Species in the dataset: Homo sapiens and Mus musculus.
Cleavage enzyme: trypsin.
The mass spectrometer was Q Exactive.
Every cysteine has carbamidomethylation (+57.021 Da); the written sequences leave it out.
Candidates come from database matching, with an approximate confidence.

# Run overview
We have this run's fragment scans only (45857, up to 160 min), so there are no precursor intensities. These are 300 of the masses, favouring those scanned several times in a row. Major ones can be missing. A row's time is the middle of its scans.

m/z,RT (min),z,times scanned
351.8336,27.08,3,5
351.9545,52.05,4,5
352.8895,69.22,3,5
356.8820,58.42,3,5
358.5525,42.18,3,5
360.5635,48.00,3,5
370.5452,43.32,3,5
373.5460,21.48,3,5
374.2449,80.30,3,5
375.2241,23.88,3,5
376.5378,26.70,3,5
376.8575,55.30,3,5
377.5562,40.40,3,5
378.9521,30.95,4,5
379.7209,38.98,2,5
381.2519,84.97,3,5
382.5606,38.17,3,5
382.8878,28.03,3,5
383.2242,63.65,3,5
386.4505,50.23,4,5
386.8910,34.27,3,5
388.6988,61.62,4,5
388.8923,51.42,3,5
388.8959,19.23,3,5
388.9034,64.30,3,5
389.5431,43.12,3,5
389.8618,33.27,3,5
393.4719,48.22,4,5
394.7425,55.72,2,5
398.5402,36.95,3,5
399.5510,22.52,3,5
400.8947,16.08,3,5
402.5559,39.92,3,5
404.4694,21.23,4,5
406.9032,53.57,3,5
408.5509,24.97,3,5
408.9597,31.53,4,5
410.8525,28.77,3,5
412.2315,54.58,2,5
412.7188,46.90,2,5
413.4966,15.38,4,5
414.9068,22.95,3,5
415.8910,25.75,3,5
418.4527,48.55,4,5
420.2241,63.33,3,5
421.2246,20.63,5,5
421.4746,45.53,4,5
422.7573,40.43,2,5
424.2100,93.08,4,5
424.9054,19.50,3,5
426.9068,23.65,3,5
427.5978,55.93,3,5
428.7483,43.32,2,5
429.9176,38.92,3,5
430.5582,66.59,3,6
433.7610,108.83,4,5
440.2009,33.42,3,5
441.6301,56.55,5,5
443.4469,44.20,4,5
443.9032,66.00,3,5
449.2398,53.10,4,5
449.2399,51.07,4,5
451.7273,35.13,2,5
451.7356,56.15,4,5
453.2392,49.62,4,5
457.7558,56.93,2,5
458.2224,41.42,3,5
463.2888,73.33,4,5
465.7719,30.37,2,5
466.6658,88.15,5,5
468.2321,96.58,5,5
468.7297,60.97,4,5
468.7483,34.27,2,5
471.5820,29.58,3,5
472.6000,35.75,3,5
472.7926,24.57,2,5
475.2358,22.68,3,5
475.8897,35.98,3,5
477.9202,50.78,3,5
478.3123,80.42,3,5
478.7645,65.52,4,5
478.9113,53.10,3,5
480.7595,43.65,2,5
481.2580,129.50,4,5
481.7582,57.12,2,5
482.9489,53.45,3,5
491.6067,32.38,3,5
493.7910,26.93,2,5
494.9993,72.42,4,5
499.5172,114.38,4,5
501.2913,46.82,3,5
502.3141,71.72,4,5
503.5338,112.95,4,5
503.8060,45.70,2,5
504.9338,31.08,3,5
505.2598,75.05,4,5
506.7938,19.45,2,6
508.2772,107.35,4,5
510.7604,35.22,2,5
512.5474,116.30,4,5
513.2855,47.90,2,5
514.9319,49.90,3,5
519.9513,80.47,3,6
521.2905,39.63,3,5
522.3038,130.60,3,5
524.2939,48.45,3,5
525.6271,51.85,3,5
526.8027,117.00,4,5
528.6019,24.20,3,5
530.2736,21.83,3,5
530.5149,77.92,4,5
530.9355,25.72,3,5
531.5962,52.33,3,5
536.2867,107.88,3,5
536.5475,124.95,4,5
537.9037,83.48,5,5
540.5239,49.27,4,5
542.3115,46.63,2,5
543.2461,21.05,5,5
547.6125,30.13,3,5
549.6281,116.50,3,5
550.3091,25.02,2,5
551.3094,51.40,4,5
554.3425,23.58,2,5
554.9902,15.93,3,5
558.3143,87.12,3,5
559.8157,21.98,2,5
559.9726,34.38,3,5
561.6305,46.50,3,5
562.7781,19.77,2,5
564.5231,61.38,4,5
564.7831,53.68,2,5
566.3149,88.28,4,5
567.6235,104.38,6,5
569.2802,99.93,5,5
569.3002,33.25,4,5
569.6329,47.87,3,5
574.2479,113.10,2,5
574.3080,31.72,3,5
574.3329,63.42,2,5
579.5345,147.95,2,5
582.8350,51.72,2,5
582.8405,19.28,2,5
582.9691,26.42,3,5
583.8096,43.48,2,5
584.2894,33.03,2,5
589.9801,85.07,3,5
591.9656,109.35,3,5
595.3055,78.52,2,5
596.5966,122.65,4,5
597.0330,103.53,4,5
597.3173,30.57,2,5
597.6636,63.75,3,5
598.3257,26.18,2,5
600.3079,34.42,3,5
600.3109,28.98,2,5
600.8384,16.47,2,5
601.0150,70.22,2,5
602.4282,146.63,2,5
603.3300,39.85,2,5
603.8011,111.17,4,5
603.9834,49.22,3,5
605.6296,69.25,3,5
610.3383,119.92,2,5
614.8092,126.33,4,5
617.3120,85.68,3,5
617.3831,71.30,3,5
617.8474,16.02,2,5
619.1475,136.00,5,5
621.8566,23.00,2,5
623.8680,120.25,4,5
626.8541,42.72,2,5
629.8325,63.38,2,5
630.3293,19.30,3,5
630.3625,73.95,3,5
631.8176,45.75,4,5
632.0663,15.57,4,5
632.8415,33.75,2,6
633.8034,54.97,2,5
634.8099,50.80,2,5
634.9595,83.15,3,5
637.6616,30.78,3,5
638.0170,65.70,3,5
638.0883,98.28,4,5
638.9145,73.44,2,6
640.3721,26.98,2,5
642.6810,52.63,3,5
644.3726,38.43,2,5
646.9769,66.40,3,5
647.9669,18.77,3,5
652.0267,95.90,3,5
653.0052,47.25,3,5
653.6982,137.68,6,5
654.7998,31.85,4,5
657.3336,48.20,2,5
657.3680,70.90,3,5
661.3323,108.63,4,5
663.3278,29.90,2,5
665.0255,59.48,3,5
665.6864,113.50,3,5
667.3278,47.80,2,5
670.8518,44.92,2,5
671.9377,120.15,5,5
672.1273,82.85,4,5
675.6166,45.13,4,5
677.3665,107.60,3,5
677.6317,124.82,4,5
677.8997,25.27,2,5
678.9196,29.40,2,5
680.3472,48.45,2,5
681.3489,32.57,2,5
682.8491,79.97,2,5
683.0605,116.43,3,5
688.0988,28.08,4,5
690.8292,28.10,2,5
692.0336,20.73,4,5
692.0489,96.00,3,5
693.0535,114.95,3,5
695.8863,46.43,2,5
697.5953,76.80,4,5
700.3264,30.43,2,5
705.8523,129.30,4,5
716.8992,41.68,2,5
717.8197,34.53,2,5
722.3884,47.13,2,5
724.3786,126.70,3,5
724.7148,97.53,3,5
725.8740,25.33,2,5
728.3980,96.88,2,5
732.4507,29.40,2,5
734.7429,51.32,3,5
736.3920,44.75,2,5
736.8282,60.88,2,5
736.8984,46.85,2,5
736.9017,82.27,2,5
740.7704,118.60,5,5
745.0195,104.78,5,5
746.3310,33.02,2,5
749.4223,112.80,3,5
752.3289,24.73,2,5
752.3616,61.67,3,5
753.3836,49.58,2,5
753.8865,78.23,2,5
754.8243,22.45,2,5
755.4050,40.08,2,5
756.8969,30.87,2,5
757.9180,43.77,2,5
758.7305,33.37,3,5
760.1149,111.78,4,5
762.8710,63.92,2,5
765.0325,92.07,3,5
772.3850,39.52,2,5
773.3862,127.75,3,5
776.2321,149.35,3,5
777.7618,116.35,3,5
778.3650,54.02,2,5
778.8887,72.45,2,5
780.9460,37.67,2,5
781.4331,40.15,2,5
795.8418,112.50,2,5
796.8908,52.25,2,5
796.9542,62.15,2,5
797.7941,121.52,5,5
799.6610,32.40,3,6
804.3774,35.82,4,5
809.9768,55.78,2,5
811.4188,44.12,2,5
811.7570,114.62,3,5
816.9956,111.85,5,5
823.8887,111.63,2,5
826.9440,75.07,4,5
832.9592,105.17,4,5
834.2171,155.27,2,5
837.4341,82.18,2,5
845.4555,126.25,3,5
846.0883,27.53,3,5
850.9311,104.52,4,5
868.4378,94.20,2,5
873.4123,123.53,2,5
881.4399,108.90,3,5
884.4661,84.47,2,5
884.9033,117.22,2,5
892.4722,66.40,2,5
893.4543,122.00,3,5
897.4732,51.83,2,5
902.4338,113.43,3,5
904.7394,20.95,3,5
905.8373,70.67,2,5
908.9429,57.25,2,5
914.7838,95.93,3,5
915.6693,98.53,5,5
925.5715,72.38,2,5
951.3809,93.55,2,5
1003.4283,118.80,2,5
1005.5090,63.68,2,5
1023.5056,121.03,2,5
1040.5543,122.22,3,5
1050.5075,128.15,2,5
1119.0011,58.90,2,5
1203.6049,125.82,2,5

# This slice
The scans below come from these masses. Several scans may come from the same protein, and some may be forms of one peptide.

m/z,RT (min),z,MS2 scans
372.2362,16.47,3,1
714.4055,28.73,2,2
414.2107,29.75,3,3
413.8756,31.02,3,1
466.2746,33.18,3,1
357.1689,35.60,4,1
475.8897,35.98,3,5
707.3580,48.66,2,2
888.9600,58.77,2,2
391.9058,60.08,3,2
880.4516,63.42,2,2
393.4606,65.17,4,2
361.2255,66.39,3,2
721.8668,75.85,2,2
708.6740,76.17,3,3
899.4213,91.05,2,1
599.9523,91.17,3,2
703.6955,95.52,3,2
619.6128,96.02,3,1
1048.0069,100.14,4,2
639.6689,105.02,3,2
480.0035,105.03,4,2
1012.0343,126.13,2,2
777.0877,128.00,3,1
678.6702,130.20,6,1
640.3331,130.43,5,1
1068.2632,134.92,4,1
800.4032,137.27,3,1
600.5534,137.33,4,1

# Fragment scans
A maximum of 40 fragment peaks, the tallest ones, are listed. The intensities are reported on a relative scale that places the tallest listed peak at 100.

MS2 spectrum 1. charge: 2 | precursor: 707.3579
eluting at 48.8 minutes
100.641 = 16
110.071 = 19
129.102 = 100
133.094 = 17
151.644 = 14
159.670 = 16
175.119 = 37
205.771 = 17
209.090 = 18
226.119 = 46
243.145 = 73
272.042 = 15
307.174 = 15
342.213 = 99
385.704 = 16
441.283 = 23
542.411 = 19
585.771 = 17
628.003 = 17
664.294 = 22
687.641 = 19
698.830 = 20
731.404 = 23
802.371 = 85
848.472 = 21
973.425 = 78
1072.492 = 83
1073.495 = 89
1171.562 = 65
Top candidate: NKVVGNPCPICR, probability 90%
Protein: Small ribosomal subunit protein mS40 (MRPS18B, Q9Y676)
Fragment assignments:
| m/z | ion |
|---|---|
| 175.12 | y(1)+ |
| 226.12 | b(2)-NH3+ |
| 243.15 | b(2)+ |
| 342.21 | b(3)+ |
| 441.28 | b(4)+ |
| 802.37 | y(6)+ |
| 973.43 | y(8)+ |
| 1072.49 | y(9)+ |
| 1073.50 | y(9)+ 13C |
| 1171.56 | y(10)+ |

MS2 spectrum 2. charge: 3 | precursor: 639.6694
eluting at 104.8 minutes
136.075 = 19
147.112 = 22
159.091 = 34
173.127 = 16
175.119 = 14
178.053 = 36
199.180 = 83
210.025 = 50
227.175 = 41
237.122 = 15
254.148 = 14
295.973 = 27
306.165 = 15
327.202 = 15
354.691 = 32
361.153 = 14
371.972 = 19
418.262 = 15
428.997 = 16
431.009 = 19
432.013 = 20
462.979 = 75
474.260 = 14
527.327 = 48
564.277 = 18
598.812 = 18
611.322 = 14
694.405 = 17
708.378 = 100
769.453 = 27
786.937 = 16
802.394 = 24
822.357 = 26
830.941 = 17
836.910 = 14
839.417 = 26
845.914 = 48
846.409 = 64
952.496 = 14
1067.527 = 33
Top candidate: LLSGTSYKDLMPHDLAR, probability 99%
Protein: Trifunctional enzyme subunit beta, mitochondrial (HADHB, P55084)
Fragment assignments:
| m/z | ion |
|---|---|
| 136.08 | imm. Y |
| 175.12 | y(1)+ |
| 199.18 | a(2)+ |
| 227.18 | b(2)+ |
| 306.17 | y(5)++ |
| 354.69 | y(6)++ |
| 474.26 | y(4)+ |
| 564.28 | y(15)+++ |
| 611.32 | y(5)+ |
| 708.38 | y(6)+ |
| 802.39 | y(14)++ |
| 836.91 | y(15)-H2O++ |
| 839.42 | y(7)+ |
| 845.91 | y(15)++ |
| 846.41 | y(15)++ 13C |
| 952.50 | y(8)+ |
| 1067.53 | y(9)+ |

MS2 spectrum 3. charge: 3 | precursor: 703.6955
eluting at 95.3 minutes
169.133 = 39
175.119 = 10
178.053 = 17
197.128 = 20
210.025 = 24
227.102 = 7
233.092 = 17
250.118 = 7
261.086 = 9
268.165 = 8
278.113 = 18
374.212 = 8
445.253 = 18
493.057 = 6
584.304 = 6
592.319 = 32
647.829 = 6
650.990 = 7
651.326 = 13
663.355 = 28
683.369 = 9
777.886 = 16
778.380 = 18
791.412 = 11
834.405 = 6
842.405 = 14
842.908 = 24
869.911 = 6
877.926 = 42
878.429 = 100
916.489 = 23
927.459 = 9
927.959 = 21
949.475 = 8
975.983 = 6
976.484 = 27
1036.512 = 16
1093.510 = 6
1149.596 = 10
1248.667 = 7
Top candidate: YNPEQTKVLSASQAFAAQR, probability 99%
Protein: 1-acyl-sn-glycerol-3-phosphate acyltransferase epsilon (AGPAT5, Q9NUQ2)
Fragment assignments:
| m/z | ion |
|---|---|
| 175.12 | y(1)+ |
| 250.12 | a(2)+ |
| 261.09 | b(2)-NH3+ |
| 278.11 | b(2)+ |
| 374.21 | y(3)+ |
| 445.25 | y(4)+ |
| 584.30 | PEQTK internal |
| 592.32 | y(5)+ |
| 651.33 | b(12)-NH3++ |
| 663.36 | y(6)+ |
| 683.37 | PEQTKV internal |
| 791.41 | y(7)+ |
| 916.49 | y(17)++ |
| 949.48 | y(9)+ |
| 1036.51 | y(10)+ |
| 1149.60 | y(11)+ |
| 1248.67 | y(12)+ |

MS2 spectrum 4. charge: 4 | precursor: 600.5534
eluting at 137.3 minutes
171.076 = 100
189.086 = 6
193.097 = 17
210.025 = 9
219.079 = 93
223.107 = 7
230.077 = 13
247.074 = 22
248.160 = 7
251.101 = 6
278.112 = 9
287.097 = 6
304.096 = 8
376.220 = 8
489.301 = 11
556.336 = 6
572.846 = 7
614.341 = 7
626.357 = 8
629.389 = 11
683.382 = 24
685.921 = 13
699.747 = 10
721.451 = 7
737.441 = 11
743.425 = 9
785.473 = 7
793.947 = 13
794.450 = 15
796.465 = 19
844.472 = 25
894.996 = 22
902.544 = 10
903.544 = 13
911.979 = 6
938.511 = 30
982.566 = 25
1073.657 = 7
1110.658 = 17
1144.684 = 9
Top candidate: DMGGYSTTTDFIKSVIGHLQTK, probability 99%
Protein: Isocitrate dehydrogenase [NAD] subunit beta, mitochondrial (IDH3B, O43837)
Fragment assignments:
| m/z | ion |
|---|---|
| 171.08 | ST-H2O internal |
| 189.09 | ST internal |
| 219.08 | a(2)+ |
| 223.11 | YS-CO internal |
| 247.07 | b(2)+ |
| 248.16 | y(2)+ |
| 251.10 | YS internal |
| 278.11 | GGY internal |
| 304.10 | b(3)+ |
| 376.22 | y(3)+ |
| 489.30 | y(4)+ |
| 626.36 | y(5)+ |
| 683.38 | y(6)+ |
| 743.43 | y(13)++ |
| 793.95 | y(14)++ |
| 794.45 | y(14)++ 13C |
| 796.47 | y(7)+ |
| 844.47 | y(15)++ |
| 895.00 | y(16)++ |
| 938.51 | y(17)++ |
| 982.57 | y(9)+ |
| 1110.66 | y(10)+ |

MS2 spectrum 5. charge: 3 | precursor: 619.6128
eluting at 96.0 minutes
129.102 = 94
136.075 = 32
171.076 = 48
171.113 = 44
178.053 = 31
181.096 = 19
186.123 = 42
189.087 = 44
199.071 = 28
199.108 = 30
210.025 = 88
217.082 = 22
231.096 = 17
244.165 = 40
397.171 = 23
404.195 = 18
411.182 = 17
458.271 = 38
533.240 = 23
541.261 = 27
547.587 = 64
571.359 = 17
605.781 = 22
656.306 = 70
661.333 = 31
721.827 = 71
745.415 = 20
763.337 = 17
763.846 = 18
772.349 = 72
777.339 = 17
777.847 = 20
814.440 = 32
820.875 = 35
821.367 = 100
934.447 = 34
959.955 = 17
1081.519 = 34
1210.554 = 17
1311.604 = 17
Top candidate: ESPTMTEFLCKECPK, probability 99%
Protein: 1-acyl-sn-glycerol-3-phosphate acyltransferase epsilon (AGPAT5, Q9NUQ2)
Fragment assignments:
| m/z | ion |
|---|---|
| 129.10 | y(1)-H2O+ |
| 171.11 | PT-CO internal |
| 181.10 | PT-H2O internal |
| 189.09 | a(2)+ |
| 199.07 | b(2)-H2O+ |
| 199.11 | PT internal |
| 217.08 | b(2)+ |
| 231.10 | TE internal |
| 244.17 | y(2)+ |
| 397.17 | b(4)-H2O+ |
| 404.20 | y(3)+ |
| 411.18 | y(6)++ |
| 533.24 | y(4)+ |
| 541.26 | y(8)++ |
| 547.59 | y(13)+++ |
| 605.78 | y(9)++ |
| 656.31 | y(10)++ |
| 661.33 | y(5)+ |
| 721.83 | y(11)++ |
| 772.35 | y(12)++ |
| 820.88 | y(13)++ |
| 821.37 | y(6)+ |
| 934.45 | y(7)+ |
| 1081.52 | y(8)+ |
| 1210.55 | y(9)+ |
| 1311.60 | y(10)+ |

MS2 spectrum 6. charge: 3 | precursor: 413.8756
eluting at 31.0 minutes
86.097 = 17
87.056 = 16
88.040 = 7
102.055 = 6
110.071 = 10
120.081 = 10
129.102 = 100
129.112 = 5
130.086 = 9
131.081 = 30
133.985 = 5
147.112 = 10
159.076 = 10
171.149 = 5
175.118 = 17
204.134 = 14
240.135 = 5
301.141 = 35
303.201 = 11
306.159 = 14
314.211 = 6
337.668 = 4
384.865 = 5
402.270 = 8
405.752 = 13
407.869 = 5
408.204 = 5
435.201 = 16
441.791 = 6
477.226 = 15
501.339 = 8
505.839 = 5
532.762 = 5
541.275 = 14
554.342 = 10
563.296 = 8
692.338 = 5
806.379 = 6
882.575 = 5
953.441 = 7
Top candidate: SAKFNEKEMR, probability 99%
Protein: 1-acyl-sn-glycerol-3-phosphate acyltransferase epsilon (AGPAT5, Q9NUQ2)
Fragment assignments:
| m/z | ion |
|---|---|
| 87.06 | imm. N |
| 102.06 | imm. E |
| 120.08 | imm. F |
| 129.11 | imm. R |
| 131.08 | a(2)+ |
| 159.08 | b(2)+ |
| 175.12 | y(1)+ |
| 306.16 | y(2)+ |
| 337.67 | y(5)-H2O++ |
| 384.87 | y(9)+++ |
| 407.87 | precursor-H2O+++ |
| 408.20 | precursor-NH3+++ |
| 435.20 | y(3)+ |
| 477.23 | y(7)++ |
| 532.76 | y(8)-NH3++ |
| 541.28 | y(8)++ |
| 563.30 | y(4)+ |
| 692.34 | y(5)+ |
| 806.38 | y(6)+ |
| 953.44 | y(7)+ |

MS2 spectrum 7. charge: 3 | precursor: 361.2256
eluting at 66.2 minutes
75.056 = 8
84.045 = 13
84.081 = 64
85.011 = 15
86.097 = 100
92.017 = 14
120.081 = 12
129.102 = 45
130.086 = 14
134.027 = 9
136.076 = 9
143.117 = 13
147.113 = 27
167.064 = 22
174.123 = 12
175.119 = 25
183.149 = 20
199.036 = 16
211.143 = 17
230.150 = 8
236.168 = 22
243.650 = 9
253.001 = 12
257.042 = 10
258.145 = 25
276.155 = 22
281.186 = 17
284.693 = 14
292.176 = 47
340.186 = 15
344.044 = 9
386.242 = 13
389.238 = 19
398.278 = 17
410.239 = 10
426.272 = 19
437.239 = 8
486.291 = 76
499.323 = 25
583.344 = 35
Top candidate: TKVGLPPLEK, probability 99%
Protein: Trifunctional enzyme subunit beta, mitochondrial (HADHB, P55084)
Fragment assignments:
| m/z | ion |
|---|---|
| 84.05 | imm. E-H2O |
| 84.08 | imm. K-NH3 |
| 86.10 | imm. L/I |
| 129.10 | y(1)-H2O+ |
| 130.09 | y(1)-NH3+ |
| 147.11 | y(1)+ |
| 183.15 | LP-CO internal |
| 211.14 | LP internal |
| 230.15 | b(2)+ |
| 243.65 | y(4)++ |
| 258.15 | y(2)-H2O+ |
| 276.16 | y(2)+ |
| 292.18 | y(5)++ |
| 340.19 | PLE internal |
| 386.24 | b(4)+ |
| 389.24 | y(3)+ |
| 398.28 | KVGL internal |
| 437.24 | PPLE internal |
| 486.29 | y(4)+ |
| 499.32 | b(5)+ |
| 583.34 | y(5)+ |

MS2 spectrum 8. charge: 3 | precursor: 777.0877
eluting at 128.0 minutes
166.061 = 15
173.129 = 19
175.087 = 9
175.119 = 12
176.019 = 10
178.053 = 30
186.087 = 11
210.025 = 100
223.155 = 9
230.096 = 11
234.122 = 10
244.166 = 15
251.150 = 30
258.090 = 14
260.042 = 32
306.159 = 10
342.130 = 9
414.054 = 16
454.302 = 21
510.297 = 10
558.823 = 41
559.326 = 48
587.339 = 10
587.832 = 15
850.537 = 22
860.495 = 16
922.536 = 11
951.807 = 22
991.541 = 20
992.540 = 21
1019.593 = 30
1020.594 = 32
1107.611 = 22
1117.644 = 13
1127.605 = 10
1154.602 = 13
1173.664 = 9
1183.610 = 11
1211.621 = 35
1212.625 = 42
Top candidate: SLYRNVLM[Oxidation]YGPPGTGKTLFAK, probability 60%; alternatively something else, probability 40%
Protein: ATPase family AAA domain-containing protein 3A (Atad3a, Q925I1, Mus musculus), if the peptide is right
Fragment assignments:
| m/z | ion |
|---|---|
| 173.13 | a(2)+ |
| 510.30 | y(10)++ |
| 558.82 | y(11)++ |
| 559.33 | y(11)++ 13C |
| 587.34 | y(12)++ |
| 922.54 | y(9)+ |
| 1019.59 | y(10)+ |
| 1020.59 | y(10)+ 13C |
| 1173.66 | y(12)+ |

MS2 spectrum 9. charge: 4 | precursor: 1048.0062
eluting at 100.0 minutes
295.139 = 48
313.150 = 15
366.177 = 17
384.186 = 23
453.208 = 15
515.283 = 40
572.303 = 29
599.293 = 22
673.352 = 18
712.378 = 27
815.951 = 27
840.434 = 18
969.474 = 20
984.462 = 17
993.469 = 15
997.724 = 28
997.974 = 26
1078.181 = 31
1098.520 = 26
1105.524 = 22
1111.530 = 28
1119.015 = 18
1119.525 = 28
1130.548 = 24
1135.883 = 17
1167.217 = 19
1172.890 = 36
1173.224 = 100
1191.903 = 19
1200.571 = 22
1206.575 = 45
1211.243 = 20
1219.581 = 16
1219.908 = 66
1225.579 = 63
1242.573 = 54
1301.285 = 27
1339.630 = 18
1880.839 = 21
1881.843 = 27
Top candidate: LYQGHLQEESGPPPESMPKMPPRTPAEASSTGQTGPQSAL, probability 90%
Protein: Small ribosomal subunit protein mS40 (MRPS18B, Q9Y676)
Fragment assignments:
| m/z | ion |
|---|---|
| 295.14 | PQS-H2O internal |
| 313.15 | PQS internal |
| 384.19 | QTGP internal |
| 515.28 | y(5)+ |
| 572.30 | y(6)+ |
| 599.29 | b(5)+ |
| 673.35 | y(7)+ |
| 712.38 | b(6)+ |
| 840.43 | b(7)+ |
| 969.47 | b(8)+ |
| 1098.52 | b(9)+ |
| 1119.02 | b(20)++ |
| 1119.53 | b(20)++ 13C |
| 1172.89 | b(33)+++ |
| 1173.22 | b(33)+++ 13C |
| 1206.58 | b(34)+++ |
| 1225.58 | b(35)+++ |
| 1242.57 | b(11)+ |
| 1339.63 | b(12)+ |
| 1880.84 | b(17)+ |
| 1881.84 | b(17)+ 13C |

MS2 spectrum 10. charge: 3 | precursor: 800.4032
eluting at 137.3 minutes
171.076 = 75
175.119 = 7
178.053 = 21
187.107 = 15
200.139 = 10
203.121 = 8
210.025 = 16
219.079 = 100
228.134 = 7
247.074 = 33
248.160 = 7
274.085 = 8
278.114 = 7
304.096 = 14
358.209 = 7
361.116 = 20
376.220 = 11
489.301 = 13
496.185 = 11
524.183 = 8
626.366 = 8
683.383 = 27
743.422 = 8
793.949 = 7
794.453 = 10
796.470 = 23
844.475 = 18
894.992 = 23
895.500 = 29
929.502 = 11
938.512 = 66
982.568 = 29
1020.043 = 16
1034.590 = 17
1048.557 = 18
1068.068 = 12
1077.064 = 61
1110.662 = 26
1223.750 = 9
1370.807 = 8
Same neutral mass as scan 4, at another charge and at about the same time. Recurring here: scan 4's y(7)+, y(9)+, y(10)+, y(13)++, y(14)++, y(15)++, y(16)++ and y(17)++.
Top candidate: DMGGYSTTTDFIKSVIGHLQTK, probability 99%
Protein: Isocitrate dehydrogenase [NAD] subunit beta, mitochondrial (IDH3B, O43837)
Fragment assignments:
| m/z | ion |
|---|---|
| 187.11 | SV internal |
| 219.08 | a(2)+ |
| 247.07 | b(2)+ |
| 248.16 | y(2)+ |
| 278.11 | GGY internal |
| 304.10 | b(3)+ |
| 358.21 | y(3)-H2O+ |
| 361.12 | b(4)+ |
| 376.22 | y(3)+ |
| 489.30 | y(4)+ |
| 496.19 | a(5)+ |
| 524.18 | b(5)+ |
| 626.37 | y(5)+ |
| 683.38 | y(6)+ |
| 743.42 | y(13)++ |
| 793.95 | y(14)++ |
| 794.45 | y(14)++ 13C |
| 796.47 | y(7)+ |
| 844.48 | y(15)++ |
| 894.99 | y(16)++ |
| 895.50 | y(16)++ 13C |
| 929.50 | y(17)-H2O++ |
| 938.51 | y(17)++ |
| 982.57 | y(9)+ |
| 1020.04 | y(18)++ |
| 1048.56 | y(19)++ |
| 1068.07 | y(20)-H2O++ |
| 1077.06 | y(20)++ |
| 1110.66 | y(10)+ |
| 1223.75 | y(11)+ |
| 1370.81 | y(12)+ |

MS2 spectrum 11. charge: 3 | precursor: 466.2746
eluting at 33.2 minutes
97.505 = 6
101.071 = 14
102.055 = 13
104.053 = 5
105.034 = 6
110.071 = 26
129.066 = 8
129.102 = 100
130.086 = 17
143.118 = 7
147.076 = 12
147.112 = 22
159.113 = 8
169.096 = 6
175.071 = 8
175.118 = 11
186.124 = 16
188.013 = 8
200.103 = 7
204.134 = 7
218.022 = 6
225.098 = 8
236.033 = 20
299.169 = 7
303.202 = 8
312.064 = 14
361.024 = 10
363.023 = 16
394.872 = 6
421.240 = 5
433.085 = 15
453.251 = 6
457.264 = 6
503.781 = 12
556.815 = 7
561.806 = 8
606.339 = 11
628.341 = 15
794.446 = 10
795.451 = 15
Top candidate: GKVTAVHKANIMK, probability 90%
Protein: Isocitrate dehydrogenase [NAD] subunit beta, mitochondrial (IDH3B, O43837)
Fragment assignments:
| m/z | ion |
|---|---|
| 104.05 | imm. M |
| 110.07 | imm. H |
| 129.10 | y(1)-H2O+ |
| 130.09 | y(1)-NH3+ |
| 147.11 | y(1)+ |
| 169.10 | b(2)-NH3+ |
| 186.12 | b(2)+ |
| 299.17 | ANI internal |
| 421.24 | y(7)++ |
| 556.82 | y(10)++ |

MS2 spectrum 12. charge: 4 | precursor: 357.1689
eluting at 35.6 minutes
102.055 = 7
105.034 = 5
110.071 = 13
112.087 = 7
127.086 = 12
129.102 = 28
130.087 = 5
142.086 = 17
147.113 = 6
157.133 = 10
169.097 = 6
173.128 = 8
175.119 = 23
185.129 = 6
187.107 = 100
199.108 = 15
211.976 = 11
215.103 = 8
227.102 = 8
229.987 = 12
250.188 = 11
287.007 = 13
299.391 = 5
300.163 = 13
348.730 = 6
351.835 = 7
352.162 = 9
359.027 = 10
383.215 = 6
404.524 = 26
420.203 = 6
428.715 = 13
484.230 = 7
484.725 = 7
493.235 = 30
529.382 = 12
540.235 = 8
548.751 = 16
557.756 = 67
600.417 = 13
Top candidate: DVPEEQEHMRR, probability 99%
Protein: 1-acyl-sn-glycerol-3-phosphate acyltransferase epsilon (AGPAT5, Q9NUQ2)
Fragment assignments:
| m/z | ion |
|---|---|
| 102.06 | imm. E |
| 110.07 | imm. H |
| 112.09 | imm. R-NH3 |
| 175.12 | y(1)+ |
| 187.11 | a(2)+ |
| 199.11 | PE-CO internal |
| 215.10 | b(2)+ |
| 227.10 | PE internal |
| 300.16 | y(4)++ |
| 404.52 | y(9)+++ |
| 420.20 | y(6)-NH3++ |
| 428.72 | y(6)++ |
| 484.23 | y(7)-H2O++ |
| 484.73 | y(7)-NH3++ |
| 493.24 | y(7)++ |
| 548.75 | y(8)-H2O++ |
| 557.76 | y(8)++ |

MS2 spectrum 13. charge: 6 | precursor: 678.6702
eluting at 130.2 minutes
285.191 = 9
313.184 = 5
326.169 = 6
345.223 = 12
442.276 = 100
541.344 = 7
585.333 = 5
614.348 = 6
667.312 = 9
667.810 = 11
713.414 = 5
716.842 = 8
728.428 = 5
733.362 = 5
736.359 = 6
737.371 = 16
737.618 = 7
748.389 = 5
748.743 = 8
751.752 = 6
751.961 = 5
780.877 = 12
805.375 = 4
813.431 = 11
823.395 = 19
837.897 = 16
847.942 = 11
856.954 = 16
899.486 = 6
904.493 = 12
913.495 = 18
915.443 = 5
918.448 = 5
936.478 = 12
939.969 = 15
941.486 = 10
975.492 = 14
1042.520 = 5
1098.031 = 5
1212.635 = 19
Top candidate: AAAVPVEFQEHHLSEVQNMASEEKLEQVLSSMKENK, probability 90%
Protein: Isocitrate dehydrogenase [NAD] subunit beta, mitochondrial (IDH3B, O43837)
Fragment assignments:
| m/z | ion |
|---|---|
| 285.19 | a(4)+ |
| 313.18 | b(4)+ |
| 326.17 | PVE internal |
| 736.36 | y(6)+ |
| 805.38 | y(7)-H2O+ |
| 823.40 | y(7)+ |
| 936.48 | y(8)+ |
| 939.97 | y(16)++ |
| 975.49 | y(17)++ |
| 1042.52 | b(10)+ |
| 1098.03 | y(19)++ |

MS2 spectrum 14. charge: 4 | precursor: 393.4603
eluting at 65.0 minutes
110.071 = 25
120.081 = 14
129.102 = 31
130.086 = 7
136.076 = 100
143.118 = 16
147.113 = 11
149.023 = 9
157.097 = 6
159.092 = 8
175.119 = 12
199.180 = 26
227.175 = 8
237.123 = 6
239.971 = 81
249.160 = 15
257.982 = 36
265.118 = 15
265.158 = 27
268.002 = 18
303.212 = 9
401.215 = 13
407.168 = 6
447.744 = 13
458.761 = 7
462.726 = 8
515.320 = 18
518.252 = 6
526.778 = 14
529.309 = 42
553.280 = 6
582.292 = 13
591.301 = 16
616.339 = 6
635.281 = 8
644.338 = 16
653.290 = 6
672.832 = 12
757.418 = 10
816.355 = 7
Top candidate: ILYEGTHLDPERK, probability 99%
Protein: Cytochrome c oxidase assembly protein COX20, mitochondrial (COX20, Q5RI15)
Fragment assignments:
| m/z | ion |
|---|---|
| 110.07 | imm. H |
| 129.10 | y(1)-H2O+ |
| 130.09 | y(1)-NH3+ |
| 136.08 | imm. Y |
| 147.11 | y(1)+ |
| 199.18 | a(2)+ |
| 227.18 | b(2)+ |
| 265.16 | y(4)++ |
| 303.21 | y(2)+ |
| 447.74 | y(7)++ |
| 526.78 | y(9)++ |
| 529.31 | y(4)+ |
| 582.29 | y(10)-H2O++ |
| 591.30 | y(10)++ |
| 644.34 | y(5)+ |
| 672.83 | y(11)++ |
| 757.42 | y(6)+ |

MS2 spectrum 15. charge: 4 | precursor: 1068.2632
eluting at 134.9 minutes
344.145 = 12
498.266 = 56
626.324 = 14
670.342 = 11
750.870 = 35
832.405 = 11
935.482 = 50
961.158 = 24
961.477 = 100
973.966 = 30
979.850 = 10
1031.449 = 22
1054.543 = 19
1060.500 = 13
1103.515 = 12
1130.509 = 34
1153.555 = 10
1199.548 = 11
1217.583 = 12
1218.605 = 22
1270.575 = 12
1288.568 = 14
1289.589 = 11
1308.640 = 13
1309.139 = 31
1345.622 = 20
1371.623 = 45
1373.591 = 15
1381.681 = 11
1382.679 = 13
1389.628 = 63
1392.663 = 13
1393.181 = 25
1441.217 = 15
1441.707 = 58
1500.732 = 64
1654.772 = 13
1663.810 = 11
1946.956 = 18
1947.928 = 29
Top candidate: DLDFSTSHGAVSATPPAPTLVSGDPWYPWYNWKQPPER, probability 90%
Protein: Small ribosomal subunit protein mS40 (MRPS18B, Q9Y676)
Fragment assignments:
| m/z | ion |
|---|---|
| 344.15 | b(3)+ |
| 498.27 | y(4)+ |
| 626.32 | y(5)+ |
| 750.87 | y(11)++ |
| 832.41 | y(12)++ |
| 961.16 | y(24)+++ |
| 973.97 | y(14)++ |
| 1031.45 | b(10)+ |
| 1054.54 | y(8)+ |
| 1103.52 | y(17)++ |
| 1130.51 | b(11)+ |
| 1153.56 | b(24)-H2O++ |
| 1199.55 | b(12)-H2O+ |
| 1217.58 | y(9)+ |
| 1270.58 | b(13)-H2O+ |
| 1288.57 | b(13)+ |
| 1308.64 | y(21)++ |
| 1309.14 | y(21)++ 13C |
| 1371.62 | b(14)-H2O+ |
| 1389.63 | b(14)+ |
| 1392.66 | y(23)++ |
| 1441.22 | y(24)++ |
| 1500.73 | y(11)+ |
| 1654.77 | b(17)+ |
| 1663.81 | y(12)+ |
| 1946.96 | y(14)+ |
| 1947.93 | b(20)-H2O+ |

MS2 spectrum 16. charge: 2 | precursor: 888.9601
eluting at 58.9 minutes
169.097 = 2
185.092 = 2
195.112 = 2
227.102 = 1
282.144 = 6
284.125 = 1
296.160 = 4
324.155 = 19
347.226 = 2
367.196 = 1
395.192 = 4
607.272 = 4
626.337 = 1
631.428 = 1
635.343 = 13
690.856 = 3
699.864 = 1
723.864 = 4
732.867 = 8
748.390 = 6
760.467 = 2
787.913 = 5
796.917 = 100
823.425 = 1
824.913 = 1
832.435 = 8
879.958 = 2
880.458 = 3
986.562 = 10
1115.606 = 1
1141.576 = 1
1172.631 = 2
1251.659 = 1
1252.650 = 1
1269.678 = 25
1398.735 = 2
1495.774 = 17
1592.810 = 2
Top candidate: [Acetyl]-AAPPEPGEPEERKSLK, probability 99%
Protein: Cytochrome c oxidase assembly protein COX20, mitochondrial (COX20, Q5RI15)
Fragment assignments:
| m/z | ion |
|---|---|
| 169.10 | AP internal |
| 185.09 | b(2)+ |
| 195.11 | PP internal |
| 227.10 | PE internal |
| 282.14 | b(3)+ |
| 284.13 | EPG internal |
| 324.16 | PPE internal |
| 347.23 | y(3)+ |
| 395.19 | APPE internal |
| 607.27 | PPEPGE internal |
| 626.34 | y(11)-H2O++ |
| 631.43 | y(5)+ |
| 635.34 | y(11)++ |
| 690.86 | y(12)-H2O++ |
| 699.86 | y(12)++ |
| 748.39 | y(13)++ |
| 760.47 | y(6)+ |
| 787.91 | y(14)-H2O++ |
| 796.92 | y(14)++ |
| 823.43 | y(15)-H2O++ |
| 832.44 | y(15)++ |
| 879.96 | precursor-H2O++ |
| 880.46 | precursor-H2O++ 13C |
| 986.56 | y(8)+ |
| 1115.61 | y(9)+ |
| 1172.63 | y(10)+ |
| 1251.66 | y(11)-H2O+ |
| 1252.65 | y(11)-NH3+ |
| 1269.68 | y(11)+ |
| 1495.77 | y(13)+ |

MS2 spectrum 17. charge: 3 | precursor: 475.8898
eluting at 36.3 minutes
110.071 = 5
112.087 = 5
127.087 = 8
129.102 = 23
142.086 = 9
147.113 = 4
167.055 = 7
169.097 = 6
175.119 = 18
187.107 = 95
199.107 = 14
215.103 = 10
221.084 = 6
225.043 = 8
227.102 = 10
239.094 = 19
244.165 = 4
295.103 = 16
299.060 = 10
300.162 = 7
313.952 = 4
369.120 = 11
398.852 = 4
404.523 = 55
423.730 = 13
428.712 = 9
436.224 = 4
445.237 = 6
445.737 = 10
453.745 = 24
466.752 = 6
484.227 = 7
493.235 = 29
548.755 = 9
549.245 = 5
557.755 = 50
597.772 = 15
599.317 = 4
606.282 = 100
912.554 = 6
Same neutral mass as scan 12, at another charge. Shared peaks include scan 12's b(2)+, y(1)+, y(4)++, y(6)++, y(7)++, y(8)++ and y(9)+++.
Top candidate: DVPEEQEHMRR, probability 99%
Protein: 1-acyl-sn-glycerol-3-phosphate acyltransferase epsilon (AGPAT5, Q9NUQ2)
Fragment assignments:
| m/z | ion |
|---|---|
| 110.07 | imm. H |
| 112.09 | imm. R-NH3 |
| 175.12 | y(1)+ |
| 187.11 | a(2)+ |
| 199.11 | PE-CO internal |
| 215.10 | b(2)+ |
| 227.10 | PE internal |
| 300.16 | y(4)++ |
| 404.52 | y(9)+++ |
| 428.71 | y(6)++ |
| 445.24 | y(3)-NH3+ |
| 484.23 | y(7)-H2O++ |
| 493.24 | y(7)++ |
| 548.76 | y(8)-H2O++ |
| 549.25 | y(8)-NH3++ |
| 557.76 | y(8)++ |
| 597.77 | y(9)-NH3++ |
| 599.32 | y(4)+ |
| 606.28 | y(9)++ |

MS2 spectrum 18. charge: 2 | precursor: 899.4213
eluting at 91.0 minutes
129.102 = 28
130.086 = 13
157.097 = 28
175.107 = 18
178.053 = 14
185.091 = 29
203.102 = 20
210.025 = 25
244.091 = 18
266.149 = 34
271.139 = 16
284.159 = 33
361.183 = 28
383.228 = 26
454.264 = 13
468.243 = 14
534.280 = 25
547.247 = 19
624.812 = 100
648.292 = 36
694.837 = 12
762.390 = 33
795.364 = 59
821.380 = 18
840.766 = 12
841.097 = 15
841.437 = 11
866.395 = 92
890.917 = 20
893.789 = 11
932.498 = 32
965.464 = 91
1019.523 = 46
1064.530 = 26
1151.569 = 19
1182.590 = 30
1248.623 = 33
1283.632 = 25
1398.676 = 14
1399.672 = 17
Top candidate: GVNEDTYSGILDCARK, probability 90%
Protein: Mitochondrial glutamate carrier 1 (SLC25A22, Q9H936)
Fragment assignments:
| m/z | ion |
|---|---|
| 129.10 | a(2)+ |
| 130.09 | y(1)-NH3+ |
| 157.10 | b(2)+ |
| 271.14 | b(3)+ |
| 534.28 | y(4)+ |
| 762.39 | y(6)+ |
| 821.38 | y(14)++ |
| 890.92 | precursor-NH3++ |
| 932.50 | y(8)+ |
| 1019.52 | y(9)+ |
| 1182.59 | y(10)+ |
| 1283.63 | y(11)+ |
| 1398.68 | y(12)+ |
| 1399.67 | y(12)+ 13C |

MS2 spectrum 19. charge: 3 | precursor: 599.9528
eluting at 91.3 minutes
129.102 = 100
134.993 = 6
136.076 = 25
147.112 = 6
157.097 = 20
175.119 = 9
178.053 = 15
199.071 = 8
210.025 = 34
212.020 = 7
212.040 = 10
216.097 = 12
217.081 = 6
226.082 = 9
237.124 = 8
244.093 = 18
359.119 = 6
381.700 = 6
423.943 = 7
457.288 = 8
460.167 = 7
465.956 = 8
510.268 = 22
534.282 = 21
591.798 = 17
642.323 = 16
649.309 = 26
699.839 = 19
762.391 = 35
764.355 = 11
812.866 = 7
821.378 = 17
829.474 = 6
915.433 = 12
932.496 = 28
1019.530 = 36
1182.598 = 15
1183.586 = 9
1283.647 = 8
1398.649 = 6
Same neutral mass as scan 18, in a different charge state and at about the same time. Recurring here: scan 18's b(2)+, y(4)+, y(6)+, y(8)+, y(9)+, y(10)+, y(11)+ and y(14)++.
Top candidate: GVNEDTYSGILDCARK, probability 99%
Protein: Mitochondrial glutamate carrier 1 (SLC25A22, Q9H936)
Fragment assignments:
| m/z | ion |
|---|---|
| 129.10 | a(2)+ |
| 136.08 | imm. Y |
| 147.11 | y(1)+ |
| 157.10 | b(2)+ |
| 199.07 | DT-H2O internal |
| 216.10 | NE-CO internal |
| 217.08 | DT internal |
| 226.08 | NE-H2O internal |
| 244.09 | NE internal |
| 359.12 | NED internal |
| 381.70 | y(6)++ |
| 460.17 | NEDT internal |
| 510.27 | y(9)++ |
| 534.28 | y(4)+ |
| 591.80 | y(10)++ |
| 642.32 | y(11)++ |
| 649.31 | y(5)+ |
| 699.84 | y(12)++ |
| 762.39 | y(6)+ |
| 764.36 | y(13)++ |
| 812.87 | y(14)-NH3++ |
| 821.38 | y(14)++ |
| 932.50 | y(8)+ |
| 1019.53 | y(9)+ |
| 1182.60 | y(10)+ |
| 1283.65 | y(11)+ |

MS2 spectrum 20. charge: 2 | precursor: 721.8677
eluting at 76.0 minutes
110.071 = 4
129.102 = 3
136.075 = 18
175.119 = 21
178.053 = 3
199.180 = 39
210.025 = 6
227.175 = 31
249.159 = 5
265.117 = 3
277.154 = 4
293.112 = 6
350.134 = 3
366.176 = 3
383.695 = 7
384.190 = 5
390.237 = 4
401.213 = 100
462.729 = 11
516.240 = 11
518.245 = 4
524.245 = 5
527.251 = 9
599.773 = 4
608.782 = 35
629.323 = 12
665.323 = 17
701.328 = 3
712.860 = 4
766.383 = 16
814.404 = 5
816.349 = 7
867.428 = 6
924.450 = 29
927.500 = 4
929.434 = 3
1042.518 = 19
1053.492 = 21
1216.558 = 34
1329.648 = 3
Compared with scan 14, the neutral mass is about 128.09 Da lighter. Recurring here: scan 14's b(2)+. Shifted by that mass, divided by the ion's charge: that scan's y(2)+ to 175.12 (y(1)+ here), y(4)+ to 401.21 (y(3)+ here), y(5)+ to 516.24 (y(4)+ here), y(6)+ to 629.32 (y(5)+ here), y(7)++ to 383.70 (y(6)++ here).
Top candidate: ILYEGTHLDPER, probability 99%
Protein: Cytochrome c oxidase assembly protein COX20, mitochondrial (COX20, Q5RI15)
Fragment assignments:
| m/z | ion |
|---|---|
| 110.07 | imm. H |
| 136.08 | imm. Y |
| 175.12 | y(1)+ |
| 199.18 | a(2)+ |
| 227.18 | b(2)+ |
| 249.16 | LY-CO internal |
| 265.12 | YE-CO internal |
| 277.15 | LY internal |
| 293.11 | YE internal |
| 350.13 | YEG internal |
| 366.18 | HLD internal |
| 383.70 | y(6)++ |
| 384.19 | y(3)-NH3+ |
| 390.24 | b(3)+ |
| 401.21 | y(3)+ |
| 462.73 | y(8)++ |
| 516.24 | y(4)+ |
| 518.25 | y(9)-H2O++ |
| 527.25 | y(9)++ |
| 599.77 | y(10)-H2O++ |
| 608.78 | y(10)++ |
| 629.32 | y(5)+ |
| 665.32 | y(11)++ |
| 712.86 | precursor-H2O++ |
| 766.38 | y(6)+ |
| 814.40 | b(7)+ |
| 867.43 | y(7)+ |
| 924.45 | y(8)+ |
| 927.50 | b(8)+ |
| 1042.52 | b(9)+ |
| 1053.49 | y(9)+ |
| 1216.56 | y(10)+ |
| 1329.65 | y(11)+ |

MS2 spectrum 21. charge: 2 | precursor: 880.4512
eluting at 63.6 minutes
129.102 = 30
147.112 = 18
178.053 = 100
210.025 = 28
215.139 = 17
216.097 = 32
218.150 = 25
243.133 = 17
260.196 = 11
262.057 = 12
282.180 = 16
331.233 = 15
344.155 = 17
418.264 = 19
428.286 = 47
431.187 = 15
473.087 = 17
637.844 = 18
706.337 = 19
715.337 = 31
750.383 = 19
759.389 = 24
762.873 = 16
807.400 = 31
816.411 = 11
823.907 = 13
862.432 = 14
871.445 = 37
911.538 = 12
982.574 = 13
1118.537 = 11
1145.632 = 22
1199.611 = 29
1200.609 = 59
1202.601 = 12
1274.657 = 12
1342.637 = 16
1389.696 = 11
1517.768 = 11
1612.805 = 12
Top candidate: LEQDEYALRSHSLAK, probability 99%
Protein: Trifunctional enzyme subunit beta, mitochondrial (HADHB, P55084)
Fragment assignments:
| m/z | ion |
|---|---|
| 129.10 | y(1)-H2O+ |
| 147.11 | y(1)+ |
| 215.14 | a(2)+ |
| 218.15 | y(2)+ |
| 243.13 | b(2)+ |
| 331.23 | y(3)+ |
| 418.26 | y(4)+ |
| 637.84 | y(11)++ |
| 706.34 | b(12)-H2O++ |
| 715.34 | b(12)++ |
| 750.38 | y(13)-H2O++ |
| 759.39 | y(13)++ |
| 762.87 | b(13)-H2O++ |
| 807.40 | b(14)++ |
| 823.91 | y(14)++ |
| 871.45 | precursor-H2O++ |
| 911.54 | y(8)+ |
| 982.57 | y(9)+ |
| 1118.54 | b(9)+ |
| 1145.63 | y(10)+ |
| 1342.64 | b(11)+ |
| 1389.70 | y(12)+ |
| 1517.77 | y(13)+ |
Further peaks fit a co-eluting peptide: SQQSKPQDASCLPALK (2+), giving b(2)+ 216.10, y(2)+ 260.20, b(3)+ 344.16, y(4)+ 428.29, b(4)+ 431.19, y(11)+ 1199.61

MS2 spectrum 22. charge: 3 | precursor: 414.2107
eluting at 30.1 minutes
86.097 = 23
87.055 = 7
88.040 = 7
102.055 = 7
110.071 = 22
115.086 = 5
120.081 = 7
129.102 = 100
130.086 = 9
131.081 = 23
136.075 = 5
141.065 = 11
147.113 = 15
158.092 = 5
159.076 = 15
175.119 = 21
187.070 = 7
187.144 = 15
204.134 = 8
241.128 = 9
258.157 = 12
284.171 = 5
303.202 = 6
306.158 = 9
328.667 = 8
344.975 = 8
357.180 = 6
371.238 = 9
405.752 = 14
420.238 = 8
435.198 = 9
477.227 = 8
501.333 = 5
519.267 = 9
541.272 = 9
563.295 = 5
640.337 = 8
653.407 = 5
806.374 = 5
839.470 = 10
Top candidate: SAKFNEKEMR as its M+1 isotope, probability 99%
Protein: 1-acyl-sn-glycerol-3-phosphate acyltransferase epsilon (AGPAT5, Q9NUQ2)
Fragment assignments:
| m/z | ion |
|---|---|
| 87.06 | imm. N |
| 102.06 | imm. E |
| 120.08 | imm. F |
| 131.08 | a(2)+ |
| 141.07 | b(2)-H2O+ |
| 158.09 | y(1)-NH3+ |
| 159.08 | b(2)+ |
| 175.12 | y(1)+ |
| 306.16 | y(2)+ |
| 435.20 | y(3)+ |
| 477.23 | y(7)++ |
| 541.27 | y(8)++ |
| 563.30 | y(4)+ |
| 806.37 | y(6)+ |

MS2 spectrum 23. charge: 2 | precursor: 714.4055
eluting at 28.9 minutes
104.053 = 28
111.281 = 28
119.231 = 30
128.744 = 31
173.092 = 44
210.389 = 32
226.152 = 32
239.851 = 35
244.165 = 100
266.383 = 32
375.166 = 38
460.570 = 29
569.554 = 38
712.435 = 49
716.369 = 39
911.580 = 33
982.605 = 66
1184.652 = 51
Top candidate: TAMAAAKAPTKAAPK, probability 90%
Protein: Large ribosomal subunit protein eL24 (RPL24, P83731)
Fragment assignments:
| m/z | ion |
|---|---|
| 104.05 | imm. M |
| 173.09 | b(2)+ |
| 244.17 | y(2)+ |
| 375.17 | b(4)+ |
| 712.44 | y(7)+ |
| 716.37 | b(8)+ |
| 911.58 | y(9)+ |
| 982.61 | y(10)+ |
| 1184.65 | b(13)+ |

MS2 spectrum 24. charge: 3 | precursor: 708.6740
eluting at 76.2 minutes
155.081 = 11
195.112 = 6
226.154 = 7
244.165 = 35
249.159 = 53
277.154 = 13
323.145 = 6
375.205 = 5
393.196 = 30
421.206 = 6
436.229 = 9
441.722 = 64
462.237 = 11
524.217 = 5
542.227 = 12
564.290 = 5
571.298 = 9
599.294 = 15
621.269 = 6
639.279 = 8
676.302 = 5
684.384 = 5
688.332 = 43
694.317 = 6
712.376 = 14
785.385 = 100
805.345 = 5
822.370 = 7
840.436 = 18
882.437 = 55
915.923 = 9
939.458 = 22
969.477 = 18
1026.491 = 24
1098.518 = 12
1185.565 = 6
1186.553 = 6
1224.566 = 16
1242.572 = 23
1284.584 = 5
Against scan 9, this peptide measures about 2065.00 Da lighter. Shared peaks include scan 9's b(5)+, b(6)+, b(7)+, b(8)+, b(9)+ and b(11)+.
Top candidate: LYQGHLQEESGPPPESMPK, probability 99%
Protein: Small ribosomal subunit protein mS40 (MRPS18B, Q9Y676)
Fragment assignments:
| m/z | ion |
|---|---|
| 155.08 | GP internal |
| 195.11 | PP internal |
| 226.15 | y(2)-H2O+ |
| 244.17 | y(2)+ |
| 249.16 | a(2)+ |
| 277.15 | b(2)+ |
| 323.15 | QGH internal |
| 375.21 | y(3)+ |
| 393.20 | y(7)++ |
| 421.21 | PPPE internal |
| 436.23 | QGHL internal |
| 441.72 | y(8)++ |
| 462.24 | b(4)+ |
| 542.23 | PPESM internal |
| 571.30 | a(5)+ |
| 599.29 | b(5)+ |
| 639.28 | PPPESM internal |
| 684.38 | a(6)+ |
| 688.33 | y(6)+ |
| 712.38 | b(6)+ |
| 785.39 | y(7)+ |
| 840.44 | b(7)+ |
| 882.44 | y(8)+ |
| 915.92 | y(17)-NH3++ |
| 939.46 | y(9)+ |
| 969.48 | b(8)+ |
| 1026.49 | y(10)+ |
| 1098.52 | b(9)+ |
| 1224.57 | b(11)-H2O+ |
| 1242.57 | b(11)+ |
| 1284.58 | y(12)+ |

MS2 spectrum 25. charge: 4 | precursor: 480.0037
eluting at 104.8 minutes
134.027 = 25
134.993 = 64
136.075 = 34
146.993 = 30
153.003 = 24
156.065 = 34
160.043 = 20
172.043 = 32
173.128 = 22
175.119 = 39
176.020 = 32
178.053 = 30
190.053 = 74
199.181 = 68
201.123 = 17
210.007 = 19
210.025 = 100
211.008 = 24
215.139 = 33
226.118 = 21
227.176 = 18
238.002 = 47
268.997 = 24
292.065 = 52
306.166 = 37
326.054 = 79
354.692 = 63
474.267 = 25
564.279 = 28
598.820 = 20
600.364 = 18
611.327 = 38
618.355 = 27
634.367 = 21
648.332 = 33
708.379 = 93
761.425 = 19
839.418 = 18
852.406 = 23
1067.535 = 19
Same neutral mass as scan 2, at another charge and at about the same time. Recurring here: that scan's y(4)+, y(5)+, y(5)++, y(6)+, y(6)++, y(7)+, y(9)+ and y(15)+++.
Top candidate: LLSGTSYKDLMPHDLAR, probability 90%
Protein: Trifunctional enzyme subunit beta, mitochondrial (HADHB, P55084)
Fragment assignments:
| m/z | ion |
|---|---|
| 136.08 | imm. Y |
| 175.12 | y(1)+ |
| 199.18 | a(2)+ |
| 227.18 | b(2)+ |
| 306.17 | y(5)++ |
| 354.69 | y(6)++ |
| 474.27 | y(4)+ |
| 564.28 | y(15)+++ |
| 611.33 | y(5)+ |
| 708.38 | y(6)+ |
| 839.42 | y(7)+ |
| 1067.54 | y(9)+ |

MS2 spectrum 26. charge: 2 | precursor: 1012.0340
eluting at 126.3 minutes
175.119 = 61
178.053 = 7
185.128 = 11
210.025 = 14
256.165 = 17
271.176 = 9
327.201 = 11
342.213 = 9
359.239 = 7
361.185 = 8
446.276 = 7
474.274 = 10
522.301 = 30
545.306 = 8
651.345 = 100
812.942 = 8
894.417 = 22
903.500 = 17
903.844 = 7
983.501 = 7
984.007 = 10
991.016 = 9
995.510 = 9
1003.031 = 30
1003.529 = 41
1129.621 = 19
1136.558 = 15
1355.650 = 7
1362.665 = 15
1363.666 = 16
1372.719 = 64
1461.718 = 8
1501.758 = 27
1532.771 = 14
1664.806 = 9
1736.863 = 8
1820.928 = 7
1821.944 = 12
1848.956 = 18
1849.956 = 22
Top candidate: LAAAFAVSRLEQDEYALR, probability 99%
Protein: Trifunctional enzyme subunit beta, mitochondrial (HADHB, P55084)
Fragment assignments:
| m/z | ion |
|---|---|
| 175.12 | y(1)+ |
| 185.13 | b(2)+ |
| 256.17 | b(3)+ |
| 271.18 | y(2)-NH3+ |
| 327.20 | b(4)+ |
| 342.21 | y(3)-NH3+ |
| 359.24 | y(3)+ |
| 361.19 | AAAF internal |
| 446.28 | a(5)+ |
| 474.27 | b(5)+ |
| 522.30 | y(4)+ |
| 545.31 | b(6)+ |
| 651.35 | y(5)+ |
| 1003.03 | precursor-H2O++ |
| 1003.53 | precursor-H2O++ 13C |
| 1129.62 | b(11)+ |
| 1136.56 | y(9)+ |
| 1362.67 | y(11)-NH3+ |
| 1363.67 | y(11)-NH3+ 13C |
| 1372.72 | b(13)+ |
| 1461.72 | y(12)-NH3+ |
| 1501.76 | b(14)+ |
| 1532.77 | y(13)-NH3+ |
| 1664.81 | b(15)+ |
| 1820.93 | y(16)-H2O+ |
| 1821.94 | y(16)-H2O+ 13C |
| 1848.96 | b(17)+ |
| 1849.96 | b(17)+ 13C |

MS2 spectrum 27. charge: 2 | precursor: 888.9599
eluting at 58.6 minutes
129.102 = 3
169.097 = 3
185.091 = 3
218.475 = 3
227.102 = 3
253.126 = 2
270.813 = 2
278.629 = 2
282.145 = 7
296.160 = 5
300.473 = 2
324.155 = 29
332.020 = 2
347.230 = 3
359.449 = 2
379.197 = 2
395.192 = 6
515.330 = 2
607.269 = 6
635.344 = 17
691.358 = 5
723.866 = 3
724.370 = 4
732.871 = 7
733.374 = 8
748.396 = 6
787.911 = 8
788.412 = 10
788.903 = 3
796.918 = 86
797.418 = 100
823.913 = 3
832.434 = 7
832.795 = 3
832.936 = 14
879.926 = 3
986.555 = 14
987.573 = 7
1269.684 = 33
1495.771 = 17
Same precursor as scan 16 and at about the same time. Recurring here: that scan's y(3)+, y(8)+, y(11)+, y(11)++, y(13)+, y(13)++, y(14)++ and y(15)++.
Top candidate: [Acetyl]-AAPPEPGEPEERKSLK, probability 90%
Protein: Cytochrome c oxidase assembly protein COX20, mitochondrial (COX20, Q5RI15)
Fragment assignments:
| m/z | ion |
|---|---|
| 129.10 | y(1)-H2O+ |
| 169.10 | AP internal |
| 185.09 | b(2)+ |
| 227.10 | PE internal |
| 282.15 | b(3)+ |
| 324.16 | PPE internal |
| 347.23 | y(3)+ |
| 379.20 | b(4)+ |
| 395.19 | APPE internal |
| 607.27 | PPEPGE internal |
| 635.34 | y(11)++ |
| 691.36 | y(12)-NH3++ |
| 748.40 | y(13)++ |
| 787.91 | y(14)-H2O++ |
| 788.41 | y(14)-NH3++ |
| 796.92 | y(14)++ |
| 797.42 | y(14)++ 13C |
| 823.91 | y(15)-NH3++ |
| 832.43 | y(15)++ |
| 986.56 | y(8)+ |
| 1269.68 | y(11)+ |
| 1495.77 | y(13)+ |

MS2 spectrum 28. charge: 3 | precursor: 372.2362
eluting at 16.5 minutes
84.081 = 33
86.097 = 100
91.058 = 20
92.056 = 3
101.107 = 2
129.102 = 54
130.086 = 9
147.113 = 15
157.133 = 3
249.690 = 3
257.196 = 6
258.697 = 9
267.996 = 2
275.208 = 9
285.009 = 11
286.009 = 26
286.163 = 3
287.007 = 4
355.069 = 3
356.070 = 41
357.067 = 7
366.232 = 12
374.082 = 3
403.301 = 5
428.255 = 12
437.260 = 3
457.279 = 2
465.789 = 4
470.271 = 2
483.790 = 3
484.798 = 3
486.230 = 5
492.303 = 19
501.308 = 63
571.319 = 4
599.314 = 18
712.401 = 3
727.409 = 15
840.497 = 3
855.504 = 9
Top candidate: IAREEIKKK, probability 99%
Protein: Cytochrome c oxidase assembly protein COX20, mitochondrial (COX20, Q5RI15)
Fragment assignments:
| m/z | ion |
|---|---|
| 84.08 | imm. K-NH3 |
| 86.10 | imm. L/I |
| 101.11 | imm. K |
| 129.10 | y(1)-H2O+ |
| 130.09 | y(1)-NH3+ |
| 147.11 | y(1)+ |
| 157.13 | a(2)+ |
| 257.20 | y(2)-H2O+ |
| 258.70 | y(4)++ |
| 275.21 | y(2)+ |
| 366.23 | precursor-H2O+++ |
| 403.30 | y(3)+ |
| 457.28 | y(7)-NH3++ |
| 465.79 | y(7)++ |
| 470.27 | b(4)+ |
| 484.80 | b(8)++ |
| 486.23 | AREE internal |
| 492.30 | y(8)-H2O++ |
| 501.31 | y(8)++ |
| 571.32 | a(5)+ |
| 599.31 | b(5)+ |
| 712.40 | b(6)+ |
| 840.50 | b(7)+ |

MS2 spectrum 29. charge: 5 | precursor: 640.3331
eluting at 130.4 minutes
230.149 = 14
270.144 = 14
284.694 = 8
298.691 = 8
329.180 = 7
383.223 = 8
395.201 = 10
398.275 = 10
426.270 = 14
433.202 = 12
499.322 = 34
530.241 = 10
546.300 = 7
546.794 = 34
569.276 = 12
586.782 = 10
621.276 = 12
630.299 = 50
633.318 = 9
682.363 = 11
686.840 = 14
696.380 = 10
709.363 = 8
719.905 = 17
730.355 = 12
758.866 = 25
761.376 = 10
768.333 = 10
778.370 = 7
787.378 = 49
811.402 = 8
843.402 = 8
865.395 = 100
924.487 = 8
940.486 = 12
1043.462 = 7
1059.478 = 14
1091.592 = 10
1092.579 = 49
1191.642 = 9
Top candidate: TKVGLPPLEKFNNWGGSLSLGHPFGATGCR, probability 90%
Protein: Trifunctional enzyme subunit beta, mitochondrial (HADHB, P55084)
Fragment assignments:
| m/z | ion |
|---|---|
| 230.15 | b(2)+ |
| 298.69 | b(6)++ |
| 395.20 | SLGH internal |
| 398.28 | KVGL internal |
| 433.20 | y(8)++ |
| 499.32 | b(5)+ |
| 530.24 | y(10)++ |
| 586.78 | y(11)++ |
| 621.28 | y(6)+ |
| 630.30 | y(12)++ |
| 686.84 | y(13)++ |
| 719.91 | b(13)++ |
| 730.36 | y(14)++ |
| 758.87 | y(15)++ |
| 778.37 | y(16)-H2O++ |
| 787.38 | y(16)++ |
| 865.40 | y(8)+ |
| 1059.48 | y(10)+ |

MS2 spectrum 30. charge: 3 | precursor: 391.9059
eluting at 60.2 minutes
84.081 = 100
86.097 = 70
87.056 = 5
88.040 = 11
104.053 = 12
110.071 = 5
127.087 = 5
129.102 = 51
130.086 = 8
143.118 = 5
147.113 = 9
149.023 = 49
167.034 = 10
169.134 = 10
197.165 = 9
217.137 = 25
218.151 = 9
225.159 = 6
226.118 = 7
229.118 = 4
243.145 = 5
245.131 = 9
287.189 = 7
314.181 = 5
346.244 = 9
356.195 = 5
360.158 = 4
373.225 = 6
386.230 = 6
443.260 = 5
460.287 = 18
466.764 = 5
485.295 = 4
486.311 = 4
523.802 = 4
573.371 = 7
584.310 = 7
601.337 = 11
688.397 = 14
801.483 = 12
Top candidate: KLMLDLNKAK, probability 99%
Protein: Trifunctional enzyme subunit beta, mitochondrial (HADHB, P55084)
Fragment assignments:
| m/z | ion |
|---|---|
| 84.08 | imm. K-NH3 |
| 86.10 | imm. L/I |
| 87.06 | imm. N |
| 88.04 | imm. D |
| 104.05 | imm. M |
| 129.10 | y(1)-H2O+ |
| 130.09 | y(1)-NH3+ |
| 147.11 | y(1)+ |
| 217.14 | LM-CO internal |
| 218.15 | y(2)+ |
| 225.16 | b(2)-NH3+ |
| 229.12 | LD internal |
| 243.15 | NK internal |
| 245.13 | LM internal |
| 287.19 | y(5)++ |
| 314.18 | NKA internal |
| 346.24 | y(3)+ |
| 356.20 | b(3)-NH3+ |
| 360.16 | MLD internal |
| 373.23 | b(3)+ |
| 386.23 | precursor-NH3+++ |
| 443.26 | y(4)-NH3+ |
| 460.29 | y(4)+ |
| 466.76 | y(8)++ |
| 486.31 | b(4)+ |
| 573.37 | y(5)+ |
| 584.31 | b(5)-NH3+ |
| 601.34 | b(5)+ |
| 688.40 | y(6)+ |
| 801.48 | y(7)+ |

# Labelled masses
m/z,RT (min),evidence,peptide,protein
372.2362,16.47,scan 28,IAREEIKKK,COX20
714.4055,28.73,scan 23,TAMAAAKAPTKAAPK,RPL24
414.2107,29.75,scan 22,SAKFNEKEMR as its M+1 isotope,AGPAT5
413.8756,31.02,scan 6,SAKFNEKEMR,AGPAT5
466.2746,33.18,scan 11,GKVTAVHKANIMK,IDH3B
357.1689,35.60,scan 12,DVPEEQEHMRR,AGPAT5
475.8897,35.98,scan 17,DVPEEQEHMRR,AGPAT5
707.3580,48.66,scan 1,NKVVGNPCPICR,MRPS18B
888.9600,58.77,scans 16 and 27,[Acetyl]-AAPPEPGEPEERKSLK,COX20
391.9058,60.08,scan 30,KLMLDLNKAK,HADHB
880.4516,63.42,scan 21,LEQDEYALRSHSLAK,HADHB
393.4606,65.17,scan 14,ILYEGTHLDPERK,COX20
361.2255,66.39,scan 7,TKVGLPPLEK,HADHB
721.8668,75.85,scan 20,ILYEGTHLDPER,COX20
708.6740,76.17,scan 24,LYQGHLQEESGPPPESMPK,MRPS18B
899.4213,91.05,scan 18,GVNEDTYSGILDCARK,SLC25A22
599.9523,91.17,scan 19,GVNEDTYSGILDCARK,SLC25A22
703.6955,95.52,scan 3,YNPEQTKVLSASQAFAAQR,AGPAT5
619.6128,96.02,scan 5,ESPTMTEFLCKECPK,AGPAT5
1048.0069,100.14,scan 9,LYQGHLQEESGPPPESMPKMPPRTPAEASSTGQTGPQSAL,MRPS18B
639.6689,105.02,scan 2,LLSGTSYKDLMPHDLAR,HADHB
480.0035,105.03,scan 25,LLSGTSYKDLMPHDLAR,HADHB
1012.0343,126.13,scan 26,LAAAFAVSRLEQDEYALR,HADHB
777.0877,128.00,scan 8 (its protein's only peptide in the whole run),SLYRNVLM[Oxidation]YGPPGTGKTLFAK (uncertain),"Atad3a, if the peptide is right (rests on one peptide)"
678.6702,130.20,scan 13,AAAVPVEFQEHHLSEVQNMASEEKLEQVLSSMKENK,IDH3B
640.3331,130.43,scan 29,TKVGLPPLEKFNNWGGSLSLGHPFGATGCR,HADHB
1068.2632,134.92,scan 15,DLDFSTSHGAVSATPPAPTLVSGDPWYPWYNWKQPPER,MRPS18B
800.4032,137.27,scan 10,DMGGYSTTTDFIKSVIGHLQTK,IDH3B
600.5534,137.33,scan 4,DMGGYSTTTDFIKSVIGHLQTK,IDH3B

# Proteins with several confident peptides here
- Scans 1, 9, 15 and 24: 4 peptides of Small ribosomal subunit protein mS40 (MRPS18B, Q9Y676). These scans cover residues 98-109, 174-211 and 219-258 of its 258 residues.
- Scans 2, 7, 21, 25, 26, 29 and 30: 6 peptides of Trifunctional enzyme subunit beta, mitochondrial (HADHB, P55084). These scans cover residues 65-81, 181-190, 230-253 and 407-436 of its 474 residues.
- Scans 3, 5, 6, 12, 17 and 22: 4 peptides of 1-acyl-sn-glycerol-3-phosphate acyltransferase epsilon (AGPAT5, Q9NUQ2). These scans cover residues 144-153, 177-195, 243-257 and 269-279 of its 364 residues.
- Scans 4, 10, 11 and 13: 3 peptides of Isocitrate dehydrogenase [NAD] subunit beta, mitochondrial (IDH3B, O43837). These scans cover residues 73-108, 211-223 and 362-383 of its 385 residues.
- Scans 14, 16, 20, 27 and 28: 4 peptides of Cytochrome c oxidase assembly protein COX20, mitochondrial (COX20, Q5RI15). These scans cover residues 2-17 and 90-111 of its 118 residues.